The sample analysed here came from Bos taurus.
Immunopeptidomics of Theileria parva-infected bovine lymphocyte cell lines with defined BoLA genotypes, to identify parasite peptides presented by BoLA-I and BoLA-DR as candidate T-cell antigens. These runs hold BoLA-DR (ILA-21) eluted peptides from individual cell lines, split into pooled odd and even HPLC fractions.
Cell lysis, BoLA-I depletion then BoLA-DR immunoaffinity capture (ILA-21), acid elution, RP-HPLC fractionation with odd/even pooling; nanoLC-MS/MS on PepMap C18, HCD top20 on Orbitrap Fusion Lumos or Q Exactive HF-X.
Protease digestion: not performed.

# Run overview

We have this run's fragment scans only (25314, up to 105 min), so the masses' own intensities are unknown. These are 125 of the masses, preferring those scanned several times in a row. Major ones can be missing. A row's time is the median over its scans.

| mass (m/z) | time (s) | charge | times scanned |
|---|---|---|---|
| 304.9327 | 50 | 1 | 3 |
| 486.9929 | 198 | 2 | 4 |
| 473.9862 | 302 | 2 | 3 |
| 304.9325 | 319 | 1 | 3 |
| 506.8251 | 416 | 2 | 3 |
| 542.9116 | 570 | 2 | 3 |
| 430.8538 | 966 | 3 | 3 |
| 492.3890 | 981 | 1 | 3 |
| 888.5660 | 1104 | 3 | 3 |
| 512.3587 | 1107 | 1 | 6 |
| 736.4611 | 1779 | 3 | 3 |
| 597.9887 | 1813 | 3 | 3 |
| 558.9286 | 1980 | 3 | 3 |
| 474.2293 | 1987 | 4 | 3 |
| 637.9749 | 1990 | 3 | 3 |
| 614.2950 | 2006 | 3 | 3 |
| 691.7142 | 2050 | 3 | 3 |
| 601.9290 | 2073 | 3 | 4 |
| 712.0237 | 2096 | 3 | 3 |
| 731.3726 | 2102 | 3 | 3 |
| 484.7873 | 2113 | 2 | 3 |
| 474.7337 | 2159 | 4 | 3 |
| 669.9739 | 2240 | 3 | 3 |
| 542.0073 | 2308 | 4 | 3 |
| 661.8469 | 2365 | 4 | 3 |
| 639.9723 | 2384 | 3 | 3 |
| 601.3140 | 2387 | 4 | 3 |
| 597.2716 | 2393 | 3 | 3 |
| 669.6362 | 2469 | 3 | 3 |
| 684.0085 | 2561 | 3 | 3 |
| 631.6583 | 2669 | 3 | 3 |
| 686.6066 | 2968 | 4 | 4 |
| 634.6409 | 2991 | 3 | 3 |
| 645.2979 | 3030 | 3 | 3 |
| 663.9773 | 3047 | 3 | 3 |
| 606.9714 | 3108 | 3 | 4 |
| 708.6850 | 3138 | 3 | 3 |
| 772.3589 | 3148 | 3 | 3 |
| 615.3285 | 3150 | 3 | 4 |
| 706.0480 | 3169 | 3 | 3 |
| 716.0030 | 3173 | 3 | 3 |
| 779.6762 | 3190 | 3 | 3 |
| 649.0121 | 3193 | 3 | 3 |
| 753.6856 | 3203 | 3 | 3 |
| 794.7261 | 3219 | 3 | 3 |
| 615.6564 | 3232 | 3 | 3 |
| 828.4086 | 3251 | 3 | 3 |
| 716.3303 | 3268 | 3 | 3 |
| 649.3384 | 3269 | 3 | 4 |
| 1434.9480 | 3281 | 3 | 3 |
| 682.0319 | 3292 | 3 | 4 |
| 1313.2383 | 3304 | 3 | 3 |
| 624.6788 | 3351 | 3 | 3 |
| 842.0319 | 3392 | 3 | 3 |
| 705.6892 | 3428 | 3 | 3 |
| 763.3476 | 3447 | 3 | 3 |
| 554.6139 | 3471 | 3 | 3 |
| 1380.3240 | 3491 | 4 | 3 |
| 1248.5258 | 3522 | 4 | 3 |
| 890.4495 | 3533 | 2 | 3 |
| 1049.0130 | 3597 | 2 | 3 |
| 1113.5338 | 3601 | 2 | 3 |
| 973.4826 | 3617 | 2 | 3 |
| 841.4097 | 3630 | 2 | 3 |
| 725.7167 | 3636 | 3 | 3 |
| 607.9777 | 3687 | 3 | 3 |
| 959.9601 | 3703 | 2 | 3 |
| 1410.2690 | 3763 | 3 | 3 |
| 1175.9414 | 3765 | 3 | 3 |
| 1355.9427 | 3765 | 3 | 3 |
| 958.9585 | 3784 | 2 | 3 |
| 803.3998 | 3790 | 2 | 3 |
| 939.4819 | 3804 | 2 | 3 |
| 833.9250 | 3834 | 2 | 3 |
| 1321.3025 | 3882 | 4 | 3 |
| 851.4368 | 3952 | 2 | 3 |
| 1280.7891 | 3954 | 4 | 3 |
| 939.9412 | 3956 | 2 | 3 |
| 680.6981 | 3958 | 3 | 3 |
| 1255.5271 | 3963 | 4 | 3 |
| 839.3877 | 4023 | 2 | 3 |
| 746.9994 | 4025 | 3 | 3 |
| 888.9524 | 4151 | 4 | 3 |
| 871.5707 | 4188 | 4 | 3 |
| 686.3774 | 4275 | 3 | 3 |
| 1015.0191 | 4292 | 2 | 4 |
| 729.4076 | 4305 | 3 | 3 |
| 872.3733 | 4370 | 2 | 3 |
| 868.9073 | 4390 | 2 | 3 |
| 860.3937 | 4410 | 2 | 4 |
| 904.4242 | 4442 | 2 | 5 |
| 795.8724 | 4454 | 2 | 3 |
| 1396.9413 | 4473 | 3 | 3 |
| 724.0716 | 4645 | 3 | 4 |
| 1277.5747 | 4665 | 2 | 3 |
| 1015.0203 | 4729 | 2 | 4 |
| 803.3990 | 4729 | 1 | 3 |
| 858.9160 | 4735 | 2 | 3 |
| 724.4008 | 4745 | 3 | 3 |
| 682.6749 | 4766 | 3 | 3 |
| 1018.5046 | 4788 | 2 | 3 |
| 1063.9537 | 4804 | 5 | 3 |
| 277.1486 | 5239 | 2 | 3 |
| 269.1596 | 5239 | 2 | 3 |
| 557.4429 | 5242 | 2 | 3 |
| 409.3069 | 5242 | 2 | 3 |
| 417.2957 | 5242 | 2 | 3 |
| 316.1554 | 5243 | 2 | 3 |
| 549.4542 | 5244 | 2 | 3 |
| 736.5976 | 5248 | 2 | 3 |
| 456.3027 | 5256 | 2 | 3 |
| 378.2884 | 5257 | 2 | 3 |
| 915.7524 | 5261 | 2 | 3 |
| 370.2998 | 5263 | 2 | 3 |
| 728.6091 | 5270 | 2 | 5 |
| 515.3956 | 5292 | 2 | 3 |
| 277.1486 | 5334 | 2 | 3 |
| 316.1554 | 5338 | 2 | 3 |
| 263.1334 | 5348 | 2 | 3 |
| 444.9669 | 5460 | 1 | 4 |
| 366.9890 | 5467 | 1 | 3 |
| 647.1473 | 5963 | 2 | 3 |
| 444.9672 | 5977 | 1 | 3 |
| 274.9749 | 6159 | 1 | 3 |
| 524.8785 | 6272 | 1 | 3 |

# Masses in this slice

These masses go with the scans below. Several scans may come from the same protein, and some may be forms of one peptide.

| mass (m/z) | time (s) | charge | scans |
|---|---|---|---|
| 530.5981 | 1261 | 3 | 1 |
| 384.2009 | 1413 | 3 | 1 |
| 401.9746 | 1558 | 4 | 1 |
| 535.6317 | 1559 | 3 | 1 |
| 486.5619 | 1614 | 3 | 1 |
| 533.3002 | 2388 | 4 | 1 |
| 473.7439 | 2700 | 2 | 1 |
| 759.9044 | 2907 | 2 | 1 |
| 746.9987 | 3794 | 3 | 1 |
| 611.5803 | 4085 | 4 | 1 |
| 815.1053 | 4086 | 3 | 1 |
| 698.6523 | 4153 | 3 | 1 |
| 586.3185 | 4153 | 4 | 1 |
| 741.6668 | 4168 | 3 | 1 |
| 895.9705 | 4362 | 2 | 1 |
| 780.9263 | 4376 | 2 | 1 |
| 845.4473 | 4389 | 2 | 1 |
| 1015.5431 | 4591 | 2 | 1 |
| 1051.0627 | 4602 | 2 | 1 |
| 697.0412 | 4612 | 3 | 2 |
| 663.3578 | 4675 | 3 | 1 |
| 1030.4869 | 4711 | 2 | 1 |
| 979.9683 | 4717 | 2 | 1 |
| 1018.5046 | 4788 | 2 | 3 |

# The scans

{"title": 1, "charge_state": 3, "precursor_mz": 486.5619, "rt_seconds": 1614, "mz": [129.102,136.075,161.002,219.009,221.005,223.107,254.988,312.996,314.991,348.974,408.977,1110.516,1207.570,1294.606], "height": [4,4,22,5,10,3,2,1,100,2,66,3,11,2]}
Best hit: YSPSYKEDKHFG (probable)
Annotated peaks: {"imm Y": 136.08, "y2": 223.11, "y9": 1110.52, "y10": 1207.57, "y11": 1294.61}

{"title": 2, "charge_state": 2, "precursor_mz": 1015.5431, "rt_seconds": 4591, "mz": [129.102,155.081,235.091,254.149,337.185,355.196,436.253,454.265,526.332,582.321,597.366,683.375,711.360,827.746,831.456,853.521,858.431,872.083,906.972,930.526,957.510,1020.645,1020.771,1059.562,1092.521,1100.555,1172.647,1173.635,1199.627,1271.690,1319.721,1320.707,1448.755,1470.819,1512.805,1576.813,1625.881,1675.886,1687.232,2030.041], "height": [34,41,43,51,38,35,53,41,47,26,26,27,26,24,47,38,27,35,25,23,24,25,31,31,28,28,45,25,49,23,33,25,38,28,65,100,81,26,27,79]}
Best hit: GPVTVQEFLEVKNALVASE (confident)
Annotated peaks: {"b2": 155.08, "y2": 235.09, "b3": 254.15, "b4-H2O": 337.19, "b4": 355.20, "b5-H2O": 436.25, "b5": 454.27, "b6": 582.32, "b7": 711.36, "y8": 831.46, "b8": 858.43, "y9": 930.53, "y10": 1059.56, "b10": 1100.56, "y11": 1172.65, "b11": 1199.63, "y12": 1319.72, "y13": 1448.76, "b14": 1512.81, "y14": 1576.81, "b15": 1625.88, "y15": 1675.89}

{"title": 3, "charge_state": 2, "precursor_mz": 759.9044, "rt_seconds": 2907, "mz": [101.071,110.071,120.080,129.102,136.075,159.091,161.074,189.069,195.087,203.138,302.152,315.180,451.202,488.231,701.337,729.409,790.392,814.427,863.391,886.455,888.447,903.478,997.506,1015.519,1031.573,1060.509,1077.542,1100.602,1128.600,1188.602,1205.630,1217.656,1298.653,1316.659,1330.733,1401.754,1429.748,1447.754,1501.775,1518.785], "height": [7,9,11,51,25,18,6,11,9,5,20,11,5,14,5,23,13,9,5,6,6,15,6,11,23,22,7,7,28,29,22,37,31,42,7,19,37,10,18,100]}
Best hit: GMIWKISEDKQLA (confident)
Annotated peaks: {"imm Q": 101.07, "imm W": 159.09, "a2": 161.07, "b2": 189.07, "y2": 203.14, "b3": 302.15, "WK internal": 315.18, "b4": 488.23, "b6": 729.41, "y7": 790.39, "y8-NH3": 886.46, "y8": 903.48, "y9": 1031.57, "b9": 1060.51, "b10": 1188.60, "y10": 1217.66, "b11-H2O": 1298.65, "b11": 1316.66, "y11": 1330.73, "a12": 1401.75, "b12": 1429.75, "p": 1518.79}

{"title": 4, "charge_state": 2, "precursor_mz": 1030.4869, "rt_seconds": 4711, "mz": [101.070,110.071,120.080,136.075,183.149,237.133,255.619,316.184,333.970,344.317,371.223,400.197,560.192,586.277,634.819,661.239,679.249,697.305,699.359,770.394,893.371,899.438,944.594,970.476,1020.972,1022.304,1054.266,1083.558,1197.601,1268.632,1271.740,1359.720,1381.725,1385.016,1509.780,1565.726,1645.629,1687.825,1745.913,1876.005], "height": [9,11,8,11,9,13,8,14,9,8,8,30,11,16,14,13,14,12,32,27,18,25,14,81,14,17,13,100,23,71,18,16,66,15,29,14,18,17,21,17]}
Best hit: VHYWLAEAINALQDNSDT (confident)
Annotated peaks: {"imm Q": 101.07, "imm H": 110.07, "imm Y": 136.08, "b2": 237.13, "b3": 400.20, "b4": 586.28, "b11++": 634.82, "y6-H2O": 661.24, "y6": 679.25, "b5": 699.36, "b6": 770.39, "b7": 899.44, "b8": 970.48, "b9": 1083.56, "b10": 1197.60, "b11": 1268.63, "b12": 1381.73, "b13": 1509.78}

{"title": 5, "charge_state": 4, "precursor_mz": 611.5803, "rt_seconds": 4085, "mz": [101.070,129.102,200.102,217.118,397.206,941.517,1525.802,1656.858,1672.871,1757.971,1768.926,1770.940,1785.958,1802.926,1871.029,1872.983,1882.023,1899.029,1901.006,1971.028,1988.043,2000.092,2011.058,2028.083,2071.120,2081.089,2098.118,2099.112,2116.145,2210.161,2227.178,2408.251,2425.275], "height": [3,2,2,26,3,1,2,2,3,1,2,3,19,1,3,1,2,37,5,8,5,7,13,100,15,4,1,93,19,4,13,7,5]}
Best hit: KPEDRPTFVALRDFLLEAQPT (probable)
Annotated peaks: {"imm Q": 101.07, "AQ internal": 200.10, "y2": 217.12, "b16-NH3++": 941.52, "b13": 1525.80, "b14": 1672.87, "a15": 1757.97, "b15-NH3": 1768.93, "b15": 1785.96, "b16-NH3": 1882.02, "b16": 1899.03, "a17": 2000.09, "b17-NH3": 2011.06, "b17": 2028.08, "a18": 2071.12, "b18": 2099.11, "b19-NH3": 2210.16, "b19": 2227.18}

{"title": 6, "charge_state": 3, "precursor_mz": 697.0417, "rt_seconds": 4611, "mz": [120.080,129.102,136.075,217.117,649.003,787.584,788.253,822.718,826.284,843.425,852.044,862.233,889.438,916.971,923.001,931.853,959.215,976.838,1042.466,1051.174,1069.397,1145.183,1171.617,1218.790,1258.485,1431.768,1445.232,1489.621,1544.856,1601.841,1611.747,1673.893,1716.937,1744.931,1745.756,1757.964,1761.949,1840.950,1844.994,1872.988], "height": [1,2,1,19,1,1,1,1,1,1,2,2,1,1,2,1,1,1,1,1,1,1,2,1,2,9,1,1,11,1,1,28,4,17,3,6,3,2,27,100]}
Relative to scan 5, the neutral mass is about 354.19 Da lighter. Recurring here: scan 5's y2. Moved by the same mass: scan 5's b13 to 1171.62 (b10 here), b15 to 1431.77 (b12 here), b16 to 1544.86 (b13 here), b17 to 1673.89 (b14 here), b18 to 1744.93 (b15 here).
Best hit: DRPTFVALRDFLLEAQPT (probable)
Annotated peaks: {"imm F": 120.08, "y2": 217.12, "b10": 1171.62, "b12": 1431.77, "b13": 1544.86, "b14": 1673.89, "a15": 1716.94, "b15": 1744.93, "a16": 1844.99, "b16": 1872.99}

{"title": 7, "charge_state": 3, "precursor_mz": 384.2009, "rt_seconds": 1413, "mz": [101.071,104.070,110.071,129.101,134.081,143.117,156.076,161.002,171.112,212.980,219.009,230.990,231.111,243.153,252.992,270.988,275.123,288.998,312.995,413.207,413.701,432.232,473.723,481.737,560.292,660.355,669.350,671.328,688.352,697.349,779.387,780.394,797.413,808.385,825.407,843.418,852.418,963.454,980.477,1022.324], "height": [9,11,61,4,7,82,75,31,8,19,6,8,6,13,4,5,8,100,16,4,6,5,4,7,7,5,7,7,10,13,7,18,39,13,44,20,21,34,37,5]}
Best hit: none found

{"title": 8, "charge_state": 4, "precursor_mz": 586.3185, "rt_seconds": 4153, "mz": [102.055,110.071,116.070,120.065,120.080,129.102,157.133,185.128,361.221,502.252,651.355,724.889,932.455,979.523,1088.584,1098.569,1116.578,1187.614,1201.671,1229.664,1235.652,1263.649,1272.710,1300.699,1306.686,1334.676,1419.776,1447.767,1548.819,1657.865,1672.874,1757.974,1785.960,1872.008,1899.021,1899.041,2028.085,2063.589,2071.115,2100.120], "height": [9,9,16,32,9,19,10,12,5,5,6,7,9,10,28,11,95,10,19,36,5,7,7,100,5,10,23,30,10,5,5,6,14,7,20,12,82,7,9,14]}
Against scan 5, the neutral mass is about 101.05 Da lighter. The peaks in common include that scan's b14, b15, b16 and b17. Shifted by that mass: that scan's y2 to 116.07 (y1 here).
Best hit: KPEDRPTFVALRDFLLEAQP (probable)
Annotated peaks: {"imm E": 102.06, "y1": 116.07, "imm F": 120.08, "y19-H2O++": 1098.57, "b14": 1672.87, "a15": 1757.97, "b15": 1785.96, "b16": 1899.04, "b17": 2028.09}

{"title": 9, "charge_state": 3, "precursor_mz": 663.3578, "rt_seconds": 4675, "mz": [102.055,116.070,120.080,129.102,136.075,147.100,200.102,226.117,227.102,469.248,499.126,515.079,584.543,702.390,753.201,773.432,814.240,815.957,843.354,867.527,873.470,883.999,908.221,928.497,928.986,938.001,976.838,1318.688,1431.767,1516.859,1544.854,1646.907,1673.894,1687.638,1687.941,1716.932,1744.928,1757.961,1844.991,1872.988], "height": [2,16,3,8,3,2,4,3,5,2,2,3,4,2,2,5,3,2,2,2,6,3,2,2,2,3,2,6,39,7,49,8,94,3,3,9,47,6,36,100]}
Relative to scan 6, this peptide measures about 101.05 Da lighter. The peaks in common include scan 6's b12, b13, b14, b15 and b16. Shifted by that mass: that scan's y2 to 116.07 (y1 here).
Best hit: DRPTFVALRDFLLEAQP (probable)
Annotated peaks: {"imm E": 102.06, "y1": 116.07, "imm F": 120.08, "AQ internal": 200.10, "y2-H2O": 226.12, "y2-NH3": 227.10, "b11": 1318.69, "b12": 1431.77, "a13": 1516.86, "b13": 1544.85, "b14": 1673.89, "y15": 1716.93, "b15": 1744.93, "a16": 1844.99, "b16": 1872.99}

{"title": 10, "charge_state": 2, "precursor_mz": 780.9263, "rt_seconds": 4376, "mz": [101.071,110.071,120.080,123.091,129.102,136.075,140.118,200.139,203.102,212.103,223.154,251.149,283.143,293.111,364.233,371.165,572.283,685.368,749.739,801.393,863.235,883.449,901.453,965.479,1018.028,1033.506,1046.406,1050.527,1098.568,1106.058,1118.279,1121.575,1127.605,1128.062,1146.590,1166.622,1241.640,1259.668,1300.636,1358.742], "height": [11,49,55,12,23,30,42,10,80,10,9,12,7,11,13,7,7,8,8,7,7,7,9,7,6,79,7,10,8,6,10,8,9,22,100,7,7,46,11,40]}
Best hit: ISHYALSFNLLVPS (probable)
Annotated peaks: {"imm H": 110.07, "imm F": 120.08, "imm Y": 136.08, "y2": 203.10, "b5": 572.28, "b6": 685.37, "b8-H2O": 901.45, "b9": 1033.51, "b10": 1146.59, "b11": 1259.67, "b12": 1358.74}

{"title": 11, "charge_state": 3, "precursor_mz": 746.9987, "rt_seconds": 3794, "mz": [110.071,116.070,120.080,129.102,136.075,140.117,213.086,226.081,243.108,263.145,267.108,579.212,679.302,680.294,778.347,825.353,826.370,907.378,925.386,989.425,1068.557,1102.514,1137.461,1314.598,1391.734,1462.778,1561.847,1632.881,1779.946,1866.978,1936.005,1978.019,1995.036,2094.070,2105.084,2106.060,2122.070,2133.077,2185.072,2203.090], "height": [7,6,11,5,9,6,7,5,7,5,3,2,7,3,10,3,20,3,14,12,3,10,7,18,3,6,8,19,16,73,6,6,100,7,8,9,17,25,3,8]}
Best hit: EHPWEVM[Oxidation]PDLYFYRDPE (probable)
Annotated peaks: {"imm H": 110.07, "imm F": 120.08, "imm Y": 136.08, "b2": 267.11, "y5": 679.30, "b6": 778.35, "y6": 826.37, "b7-H2O": 907.38, "b7": 925.39, "y7": 989.43, "y8": 1102.51, "b9": 1137.46, "y10": 1314.60}
Probably mixed in: NQQSFAVARTYTLVREAWP, 3+, precursor 746.39. Ions: y1 116.07, b2 243.11, y11 1391.73, y12 1462.78, y13 1561.85, y14 1632.88, y15 1779.95, y16 1866.98, b17 1936.01, y17 1995.04, b18 2122.07

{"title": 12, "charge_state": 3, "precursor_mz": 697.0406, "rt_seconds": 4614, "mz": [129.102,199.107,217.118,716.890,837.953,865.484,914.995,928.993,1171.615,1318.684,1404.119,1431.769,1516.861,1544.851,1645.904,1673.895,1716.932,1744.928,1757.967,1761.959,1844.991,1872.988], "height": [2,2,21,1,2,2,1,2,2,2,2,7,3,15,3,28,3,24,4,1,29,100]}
The same precursor as scan 6 and at about the same time. Recurring here: that scan's b10, b12, b13, b14, b15, b16 and y2.
Best hit: DRPTFVALRDFLLEAQPT (probable)
Annotated peaks: {"y2-H2O": 199.11, "y2": 217.12, "b10": 1171.62, "b11": 1318.68, "b12": 1431.77, "a13": 1516.86, "b13": 1544.85, "a14": 1645.90, "b14": 1673.90, "a15": 1716.93, "b15": 1744.93, "a16": 1844.99, "b16": 1872.99}

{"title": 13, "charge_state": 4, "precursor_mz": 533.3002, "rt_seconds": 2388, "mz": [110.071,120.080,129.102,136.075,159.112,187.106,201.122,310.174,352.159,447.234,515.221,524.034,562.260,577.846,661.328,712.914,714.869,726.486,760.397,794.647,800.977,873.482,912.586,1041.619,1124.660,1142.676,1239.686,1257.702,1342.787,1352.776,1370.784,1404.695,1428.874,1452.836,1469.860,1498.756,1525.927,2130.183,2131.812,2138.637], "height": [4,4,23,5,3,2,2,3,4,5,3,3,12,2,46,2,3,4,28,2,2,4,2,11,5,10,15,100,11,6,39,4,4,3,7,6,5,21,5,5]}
Best hit: DKKKLISVETDIVVDHYK (confident)
Annotated peaks: {"imm H": 110.07, "y1-H2O": 129.10, "imm Y": 136.08, "SV-CO internal": 159.11, "SV internal": 187.11, "IS internal": 201.12, "y2": 310.17, "VDH internal": 352.16, "y3": 447.23, "VDHY internal": 515.22, "y4": 562.26, "y5": 661.33, "b6": 726.49, "y6": 760.40, "y7": 873.48, "b8": 912.59, "b9": 1041.62, "b10-H2O": 1124.66, "b10": 1142.68, "b11-H2O": 1239.69, "b11": 1257.70, "a12": 1342.79, "b12-H2O": 1352.78, "b12": 1370.78, "y12": 1404.70, "b13-NH3": 1452.84, "b13": 1469.86, "p": 2130.18}

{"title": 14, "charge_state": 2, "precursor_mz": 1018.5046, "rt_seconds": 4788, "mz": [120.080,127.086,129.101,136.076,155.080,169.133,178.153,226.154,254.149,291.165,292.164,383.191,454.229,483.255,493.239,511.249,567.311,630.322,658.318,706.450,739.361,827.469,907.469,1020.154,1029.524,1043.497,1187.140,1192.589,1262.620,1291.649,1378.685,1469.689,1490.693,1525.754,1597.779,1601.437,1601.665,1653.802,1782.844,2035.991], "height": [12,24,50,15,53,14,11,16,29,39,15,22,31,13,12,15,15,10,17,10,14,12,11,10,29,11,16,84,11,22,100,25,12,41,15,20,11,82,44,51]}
Best hit: GPVEGAFSVYSDFLLYKSG (confident)
Annotated peaks: {"imm F": 120.08, "a2": 127.09, "imm Y": 136.08, "b2": 155.08, "a3": 226.15, "b3": 254.15, "y3": 291.17, "YK internal": 292.16, "b4": 383.19, "y4": 454.23, "a6": 483.26, "b6-H2O": 493.24, "b6": 511.25, "y5": 567.31, "a7": 630.32, "b7": 658.32, "y7": 827.47, "y9": 1029.52, "y10": 1192.59, "y11": 1291.65, "y12": 1378.69, "b14": 1469.69, "y13": 1525.75, "y15": 1653.80, "y16": 1782.84, "p": 2035.99}

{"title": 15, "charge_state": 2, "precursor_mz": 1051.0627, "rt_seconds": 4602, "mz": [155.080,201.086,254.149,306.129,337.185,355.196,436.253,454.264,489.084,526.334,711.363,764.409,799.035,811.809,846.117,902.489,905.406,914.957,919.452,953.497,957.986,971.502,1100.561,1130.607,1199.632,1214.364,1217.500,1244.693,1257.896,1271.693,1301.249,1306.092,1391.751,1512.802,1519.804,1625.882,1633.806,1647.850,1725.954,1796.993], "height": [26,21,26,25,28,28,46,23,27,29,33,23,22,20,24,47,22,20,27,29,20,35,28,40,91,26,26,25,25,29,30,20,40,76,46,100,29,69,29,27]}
Relative to scan 2, this peptide measures about 71.04 Da heavier. Shared peaks include that scan's b3, b4, b5, b7, b10, b11, b14 and b15. Shifted by that mass: that scan's y2 to 306.13 (y3 here), y8 to 902.49 (y9 here), y10 to 1130.61 (y11 here), y13 to 1519.80 (y14 here), y14 to 1647.85 (y15 here).
Best hit: GPVTVQEFLEVKNALVASEA (confident)
Annotated peaks: {"b2": 155.08, "y2-H2O": 201.09, "b3": 254.15, "y3": 306.13, "b4-H2O": 337.19, "b4": 355.20, "b5-H2O": 436.25, "b5": 454.26, "b7": 711.36, "y9": 902.49, "b9-H2O": 953.50, "b10": 1100.56, "y11": 1130.61, "b11": 1199.63, "b14": 1512.80, "y14": 1519.80, "b15": 1625.88, "y15": 1647.85}

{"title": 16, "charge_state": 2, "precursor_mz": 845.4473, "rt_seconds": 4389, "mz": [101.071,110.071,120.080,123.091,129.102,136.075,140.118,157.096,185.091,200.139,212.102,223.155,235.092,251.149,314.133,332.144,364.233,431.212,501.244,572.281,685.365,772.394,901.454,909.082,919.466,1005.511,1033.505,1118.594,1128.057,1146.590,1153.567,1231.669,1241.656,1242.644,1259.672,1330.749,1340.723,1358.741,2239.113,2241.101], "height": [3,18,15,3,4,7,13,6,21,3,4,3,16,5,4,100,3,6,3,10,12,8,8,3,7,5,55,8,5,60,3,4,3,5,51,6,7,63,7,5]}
Compared with scan 10, the neutral mass is about 129.04 Da heavier. The peaks in common include scan 10's b5, b6, b9, b10, b11 and b12. Moved by the same mass: that scan's y2 to 332.14 (y3 here).
Best hit: ISHYALSFNLLVPSE (confident)
Annotated peaks: {"imm H": 110.07, "imm F": 120.08, "imm Y": 136.08, "PS-CO internal": 157.10, "PS internal": 185.09, "y2": 235.09, "y3-H2O": 314.13, "y3": 332.14, "y4": 431.21, "b4": 501.24, "b5": 572.28, "b6": 685.37, "b7": 772.39, "b8-H2O": 901.45, "b8": 919.47, "y9": 1005.51, "b9": 1033.51, "y10": 1118.59, "b10": 1146.59, "b11-H2O": 1241.66, "b11-NH3": 1242.64, "b11": 1259.67, "a12": 1330.75, "b12-H2O": 1340.72, "b12": 1358.74}

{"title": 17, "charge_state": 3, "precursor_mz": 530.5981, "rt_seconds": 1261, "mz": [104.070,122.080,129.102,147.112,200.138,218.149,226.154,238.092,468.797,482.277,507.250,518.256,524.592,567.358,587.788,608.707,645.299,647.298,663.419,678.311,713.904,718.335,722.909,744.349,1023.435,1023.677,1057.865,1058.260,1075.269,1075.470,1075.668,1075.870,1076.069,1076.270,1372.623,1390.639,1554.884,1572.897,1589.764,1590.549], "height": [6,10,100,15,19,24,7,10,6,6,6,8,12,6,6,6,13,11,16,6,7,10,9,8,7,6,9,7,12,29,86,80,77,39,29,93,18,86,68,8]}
Best hit: AKTDQAEKAEGAGDAK (confident)
Annotated peaks: {"y1-H2O": 129.10, "y1": 147.11, "b2": 200.14, "y2": 218.15, "y6": 518.26, "p-H2O+++": 524.59, "y12++": 587.79, "y13++": 645.30, "y7": 647.30, "b14-NH3++": 678.31, "y8": 718.34, "b7": 744.35, "b14": 1372.62, "y14": 1390.64, "p": 1589.76}

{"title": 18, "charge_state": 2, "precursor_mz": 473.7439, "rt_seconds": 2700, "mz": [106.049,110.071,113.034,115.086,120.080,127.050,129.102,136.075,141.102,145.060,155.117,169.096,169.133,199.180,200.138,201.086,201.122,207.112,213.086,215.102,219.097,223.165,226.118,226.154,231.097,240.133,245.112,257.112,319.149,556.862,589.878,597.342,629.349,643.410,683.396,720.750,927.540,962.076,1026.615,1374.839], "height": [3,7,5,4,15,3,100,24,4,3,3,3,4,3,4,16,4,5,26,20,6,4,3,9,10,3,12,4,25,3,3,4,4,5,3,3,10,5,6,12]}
Best hit: not identified

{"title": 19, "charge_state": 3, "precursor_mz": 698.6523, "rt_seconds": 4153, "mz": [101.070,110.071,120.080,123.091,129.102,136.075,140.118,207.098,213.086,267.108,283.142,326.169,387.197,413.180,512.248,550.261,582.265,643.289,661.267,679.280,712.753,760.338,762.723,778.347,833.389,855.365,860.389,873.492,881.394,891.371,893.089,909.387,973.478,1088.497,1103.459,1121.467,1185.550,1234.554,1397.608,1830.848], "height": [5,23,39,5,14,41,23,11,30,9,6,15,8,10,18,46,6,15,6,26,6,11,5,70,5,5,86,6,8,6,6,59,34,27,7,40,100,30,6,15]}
Best hit: EHPWEVMPDLYFYRDP (confident)
Annotated peaks: {"imm H": 110.07, "imm F": 120.08, "imm Y": 136.08, "y2-H2O": 213.09, "b2": 267.11, "PDL internal": 326.17, "y3": 387.20, "PWE internal": 413.18, "PWEV internal": 512.25, "y4": 550.26, "FYRD internal": 582.27, "PWEVM internal": 643.29, "b5-H2O": 661.27, "b5": 679.28, "b6-H2O": 760.34, "b6": 778.35, "y6": 860.39, "a7": 881.39, "b7-H2O": 891.37, "b7": 909.39, "y7": 973.48, "y8": 1088.50, "b9-H2O": 1103.46, "b9": 1121.47, "y9": 1185.55, "b10": 1234.55, "b11": 1397.61}

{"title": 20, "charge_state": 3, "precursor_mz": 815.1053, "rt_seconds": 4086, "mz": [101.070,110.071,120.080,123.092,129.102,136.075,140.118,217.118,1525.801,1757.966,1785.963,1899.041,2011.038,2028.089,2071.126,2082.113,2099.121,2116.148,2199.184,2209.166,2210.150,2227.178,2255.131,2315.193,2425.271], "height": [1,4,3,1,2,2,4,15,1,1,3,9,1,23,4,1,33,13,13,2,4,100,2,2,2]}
Same neutral mass as scan 5, at another charge and at about the same time. Recurring here: that scan's b13, b15, b16, b17, b18, b19 and y2.
Best hit: KPEDRPTFVALRDFLLEAQPT (probable)
Annotated peaks: {"imm Q": 101.07, "imm F": 120.08, "y2": 217.12, "b13": 1525.80, "a15": 1757.97, "b15": 1785.96, "b16": 1899.04, "b17": 2028.09, "a18": 2071.13, "b18": 2099.12, "a19": 2199.18, "b19-H2O": 2209.17, "b19-NH3": 2210.15, "b19": 2227.18, "y20": 2315.19}

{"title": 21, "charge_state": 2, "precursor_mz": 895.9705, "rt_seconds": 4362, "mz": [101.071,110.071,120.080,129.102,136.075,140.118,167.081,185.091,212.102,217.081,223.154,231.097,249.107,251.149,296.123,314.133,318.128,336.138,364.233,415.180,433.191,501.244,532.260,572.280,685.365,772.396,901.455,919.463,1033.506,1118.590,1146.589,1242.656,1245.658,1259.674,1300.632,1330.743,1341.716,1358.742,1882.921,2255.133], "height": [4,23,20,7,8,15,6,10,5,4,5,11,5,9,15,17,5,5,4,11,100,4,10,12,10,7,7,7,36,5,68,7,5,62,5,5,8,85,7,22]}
Compared with scan 16, the neutral mass is about 101.05 Da heavier. Shared peaks include that scan's b5, b6, b7, b8, b9, b10, b11 and b12. Moved by the same mass: that scan's y2 to 336.14 (y3 here), y3 to 433.19 (y4 here), y4 to 532.26 (y5 here).
Best hit: ISHYALSFNLLVPSET (confident)
Annotated peaks: {"imm H": 110.07, "imm F": 120.08, "imm Y": 136.08, "PS-H2O internal": 167.08, "PS internal": 185.09, "SE internal": 217.08, "y2-H2O": 231.10, "y2": 249.11, "PSE-H2O internal": 296.12, "PSE internal": 314.13, "y3-H2O": 318.13, "y3": 336.14, "y4-H2O": 415.18, "y4": 433.19, "b4": 501.24, "y5": 532.26, "b5": 572.28, "b6": 685.37, "b7": 772.40, "b8-H2O": 901.46, "b8": 919.46, "b9": 1033.51, "a10": 1118.59, "b10": 1146.59, "b11-NH3": 1242.66, "b11": 1259.67, "a12": 1330.74, "b12-NH3": 1341.72, "b12": 1358.74}

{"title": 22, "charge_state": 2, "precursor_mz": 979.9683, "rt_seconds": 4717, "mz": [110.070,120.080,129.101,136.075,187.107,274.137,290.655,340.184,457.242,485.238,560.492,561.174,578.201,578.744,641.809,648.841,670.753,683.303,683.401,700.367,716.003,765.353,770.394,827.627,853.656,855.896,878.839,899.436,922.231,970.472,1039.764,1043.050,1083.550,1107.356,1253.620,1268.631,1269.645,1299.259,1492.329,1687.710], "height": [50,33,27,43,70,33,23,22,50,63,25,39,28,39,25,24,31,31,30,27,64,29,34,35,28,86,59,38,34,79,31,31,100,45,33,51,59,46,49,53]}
Relative to scan 4, the neutral mass is about 101.04 Da lighter. The peaks in common include scan 4's b6, b7, b8, b9 and b11. Moved by the same mass: that scan's y6 to 578.20 (y5 here).
Best hit: VHYWLAEAINALQDNSD (probable)
Annotated peaks: {"imm H": 110.07, "imm Y": 136.08, "y5-NH3": 561.17, "y5": 578.20, "b6": 770.39, "b7": 899.44, "b8": 970.47, "b9": 1083.55, "b11": 1268.63, "b11 M+1": 1269.65}

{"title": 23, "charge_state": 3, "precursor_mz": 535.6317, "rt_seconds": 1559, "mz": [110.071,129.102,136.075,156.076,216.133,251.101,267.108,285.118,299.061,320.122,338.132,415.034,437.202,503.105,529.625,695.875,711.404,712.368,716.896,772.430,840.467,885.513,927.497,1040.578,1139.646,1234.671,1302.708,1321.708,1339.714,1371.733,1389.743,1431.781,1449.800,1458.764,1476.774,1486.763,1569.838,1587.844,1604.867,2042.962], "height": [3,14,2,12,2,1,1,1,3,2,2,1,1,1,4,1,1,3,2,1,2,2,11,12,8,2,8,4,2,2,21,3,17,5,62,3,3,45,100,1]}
Best hit: KSSYVLSKSRALEH (confident)
Annotated peaks: {"imm H": 110.07, "imm Y": 136.08, "y1": 156.08, "b2": 216.13, "SY internal": 251.10, "y2-H2O": 267.11, "y2": 285.12, "SSY-H2O internal": 320.12, "SSY internal": 338.13, "SSYV internal": 437.20, "p-H2O+++": 529.63, "y6": 712.37, "b13-NH3++": 716.90, "y7": 840.47, "y8": 927.50, "y9": 1040.58, "y10": 1139.65, "y11": 1302.71, "y12-H2O": 1371.73, "y12": 1389.74, "b13-H2O": 1431.78, "b13": 1449.80, "y13-H2O": 1458.76, "y13": 1476.77, "p": 1604.87}

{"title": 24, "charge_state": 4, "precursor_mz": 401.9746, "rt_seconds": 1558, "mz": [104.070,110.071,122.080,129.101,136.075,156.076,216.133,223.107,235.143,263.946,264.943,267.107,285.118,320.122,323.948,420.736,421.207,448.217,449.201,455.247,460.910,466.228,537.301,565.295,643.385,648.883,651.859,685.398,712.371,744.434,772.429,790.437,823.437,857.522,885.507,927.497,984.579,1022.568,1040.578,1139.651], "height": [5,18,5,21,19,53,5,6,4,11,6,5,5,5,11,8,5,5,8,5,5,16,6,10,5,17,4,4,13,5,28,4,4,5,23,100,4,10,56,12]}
The same neutral mass as scan 23, at another charge and at about the same time. The peaks in common include that scan's b2, y1, y2, y6, y8, y9 and y10.
Best hit: KSSYVLSKSRALEH (confident)
Annotated peaks: {"imm H": 110.07, "imm Y": 136.08, "y1": 156.08, "b2": 216.13, "y2-H2O": 267.11, "y2": 285.12, "y7++": 420.74, "b4-H2O": 448.22, "b4-NH3": 449.20, "y8-H2O++": 455.25, "b4": 466.23, "a5": 537.30, "b5": 565.30, "y11++": 651.86, "y6": 712.37, "y7-NH3": 823.44, "y8": 927.50, "y9-H2O": 1022.57, "y9": 1040.58, "y10": 1139.65}

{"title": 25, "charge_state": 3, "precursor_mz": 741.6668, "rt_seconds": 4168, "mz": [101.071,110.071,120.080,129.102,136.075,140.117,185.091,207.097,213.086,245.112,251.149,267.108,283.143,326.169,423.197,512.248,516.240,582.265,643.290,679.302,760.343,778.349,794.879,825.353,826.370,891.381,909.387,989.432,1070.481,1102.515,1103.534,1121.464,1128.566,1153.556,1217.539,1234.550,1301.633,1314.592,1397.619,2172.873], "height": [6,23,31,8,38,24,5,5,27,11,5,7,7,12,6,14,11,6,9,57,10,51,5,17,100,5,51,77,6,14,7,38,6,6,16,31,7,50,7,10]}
Relative to scan 11, the neutral mass is about 16.00 Da lighter. The peaks in common include scan 11's b2, b6, y5, y6, y7, y8 and y10. Shifted by that mass: scan 11's b7 to 909.39, b9 to 1121.46.
Best hit: EHPWEVMPDLYFYRDPE (confident)
Annotated peaks: {"imm H": 110.07, "imm F": 120.08, "imm Y": 136.08, "PD-CO internal": 185.09, "PD internal": 213.09, "y2": 245.11, "b2": 267.11, "PDL internal": 326.17, "PWEV internal": 512.25, "y4": 516.24, "FYRD internal": 582.27, "PWEVM internal": 643.29, "y5": 679.30, "b6-H2O": 760.34, "b6": 778.35, "y6": 826.37, "b7-H2O": 891.38, "b7": 909.39, "y7": 989.43, "y8": 1102.52, "b9": 1121.46, "y9": 1217.54, "b10": 1234.55, "y10": 1314.59, "b11": 1397.62}

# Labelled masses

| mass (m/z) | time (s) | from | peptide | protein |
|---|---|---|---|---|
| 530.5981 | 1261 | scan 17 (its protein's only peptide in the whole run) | AKTDQAEKAEGAGDAK | Tumor invasion-inhibiting factor 2, IIF-2 (Q9TRT1) (rests on one peptide) |
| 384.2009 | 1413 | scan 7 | no label | - |
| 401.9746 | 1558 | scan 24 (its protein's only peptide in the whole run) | KSSYVLSKSRALEH | GPD2 (rests on one peptide) |
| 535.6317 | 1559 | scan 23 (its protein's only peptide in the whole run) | KSSYVLSKSRALEH | GPD2 (rests on one peptide) |
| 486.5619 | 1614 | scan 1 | YSPSYKEDKHFG | CTSB |
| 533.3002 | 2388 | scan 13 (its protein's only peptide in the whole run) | DKKKLISVETDIVVDHYK | TRAP1 (rests on one peptide) |
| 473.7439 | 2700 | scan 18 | no label | - |
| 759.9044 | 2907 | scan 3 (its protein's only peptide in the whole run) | GMIWKISEDKQLA | C1GALT1C1 (rests on one peptide) |
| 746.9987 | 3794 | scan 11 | EHPWEVM[Oxidation]PDLYFYRDPE | RPSA |
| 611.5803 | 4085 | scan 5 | KPEDRPTFVALRDFLLEAQPT | TNK2 |
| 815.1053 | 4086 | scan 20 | KPEDRPTFVALRDFLLEAQPT | TNK2 |
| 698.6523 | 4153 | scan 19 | EHPWEVMPDLYFYRDP | RPSA |
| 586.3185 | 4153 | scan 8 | KPEDRPTFVALRDFLLEAQP | TNK2 |
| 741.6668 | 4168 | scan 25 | EHPWEVMPDLYFYRDPE | RPSA |
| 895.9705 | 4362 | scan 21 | ISHYALSFNLLVPSET | RYK |
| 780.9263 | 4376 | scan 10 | ISHYALSFNLLVPS | RYK |
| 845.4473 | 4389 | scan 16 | ISHYALSFNLLVPSE | RYK |
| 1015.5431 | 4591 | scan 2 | GPVTVQEFLEVKNALVASE | GIT2 |
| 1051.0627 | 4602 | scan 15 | GPVTVQEFLEVKNALVASEA | GIT2 |
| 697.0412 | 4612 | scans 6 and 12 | DRPTFVALRDFLLEAQPT | TNK2 |
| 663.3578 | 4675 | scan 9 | DRPTFVALRDFLLEAQP | TNK2 |
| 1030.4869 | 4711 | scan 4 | VHYWLAEAINALQDNSDT | GPC1 |
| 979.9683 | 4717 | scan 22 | VHYWLAEAINALQDNSD | GPC1 |
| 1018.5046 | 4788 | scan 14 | GPVEGAFSVYSDFLLYKSG | CTSB |

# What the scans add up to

- Scans 1 and 14: 2 peptides of Cathepsin B (CTSB, P07688). These scans cover residues 215-226 and 247-265 of its 335 residues.
- Scans 2 and 15: 2 peptides of GIT ArfGAP 2 (GIT2, E1BI41). These scans cover residues 423-442 of its 759 residues.
- Scans 4 and 22: 2 peptides of Glypican-1 (GPC1, G3X745). These scans cover residues 317-334 of its 559 residues.
- Scans 5, 6, 8, 9, 12 and 20: 4 peptides of Activated CDC42 kinase 1 (TNK2, Q17R13). These scans cover residues 371-391 of its 1039 residues.
- Scans 10, 16 and 21: 3 peptides of Tyrosine-protein kinase RYK (RYK, F1MGI6). These scans cover residues 90-105 of its 588 residues.
- Scans 11, 19 and 25: 2 peptides of Small ribosomal subunit protein uS2 (RPSA, P26452). These scans cover residues 192-208 of its 295 residues.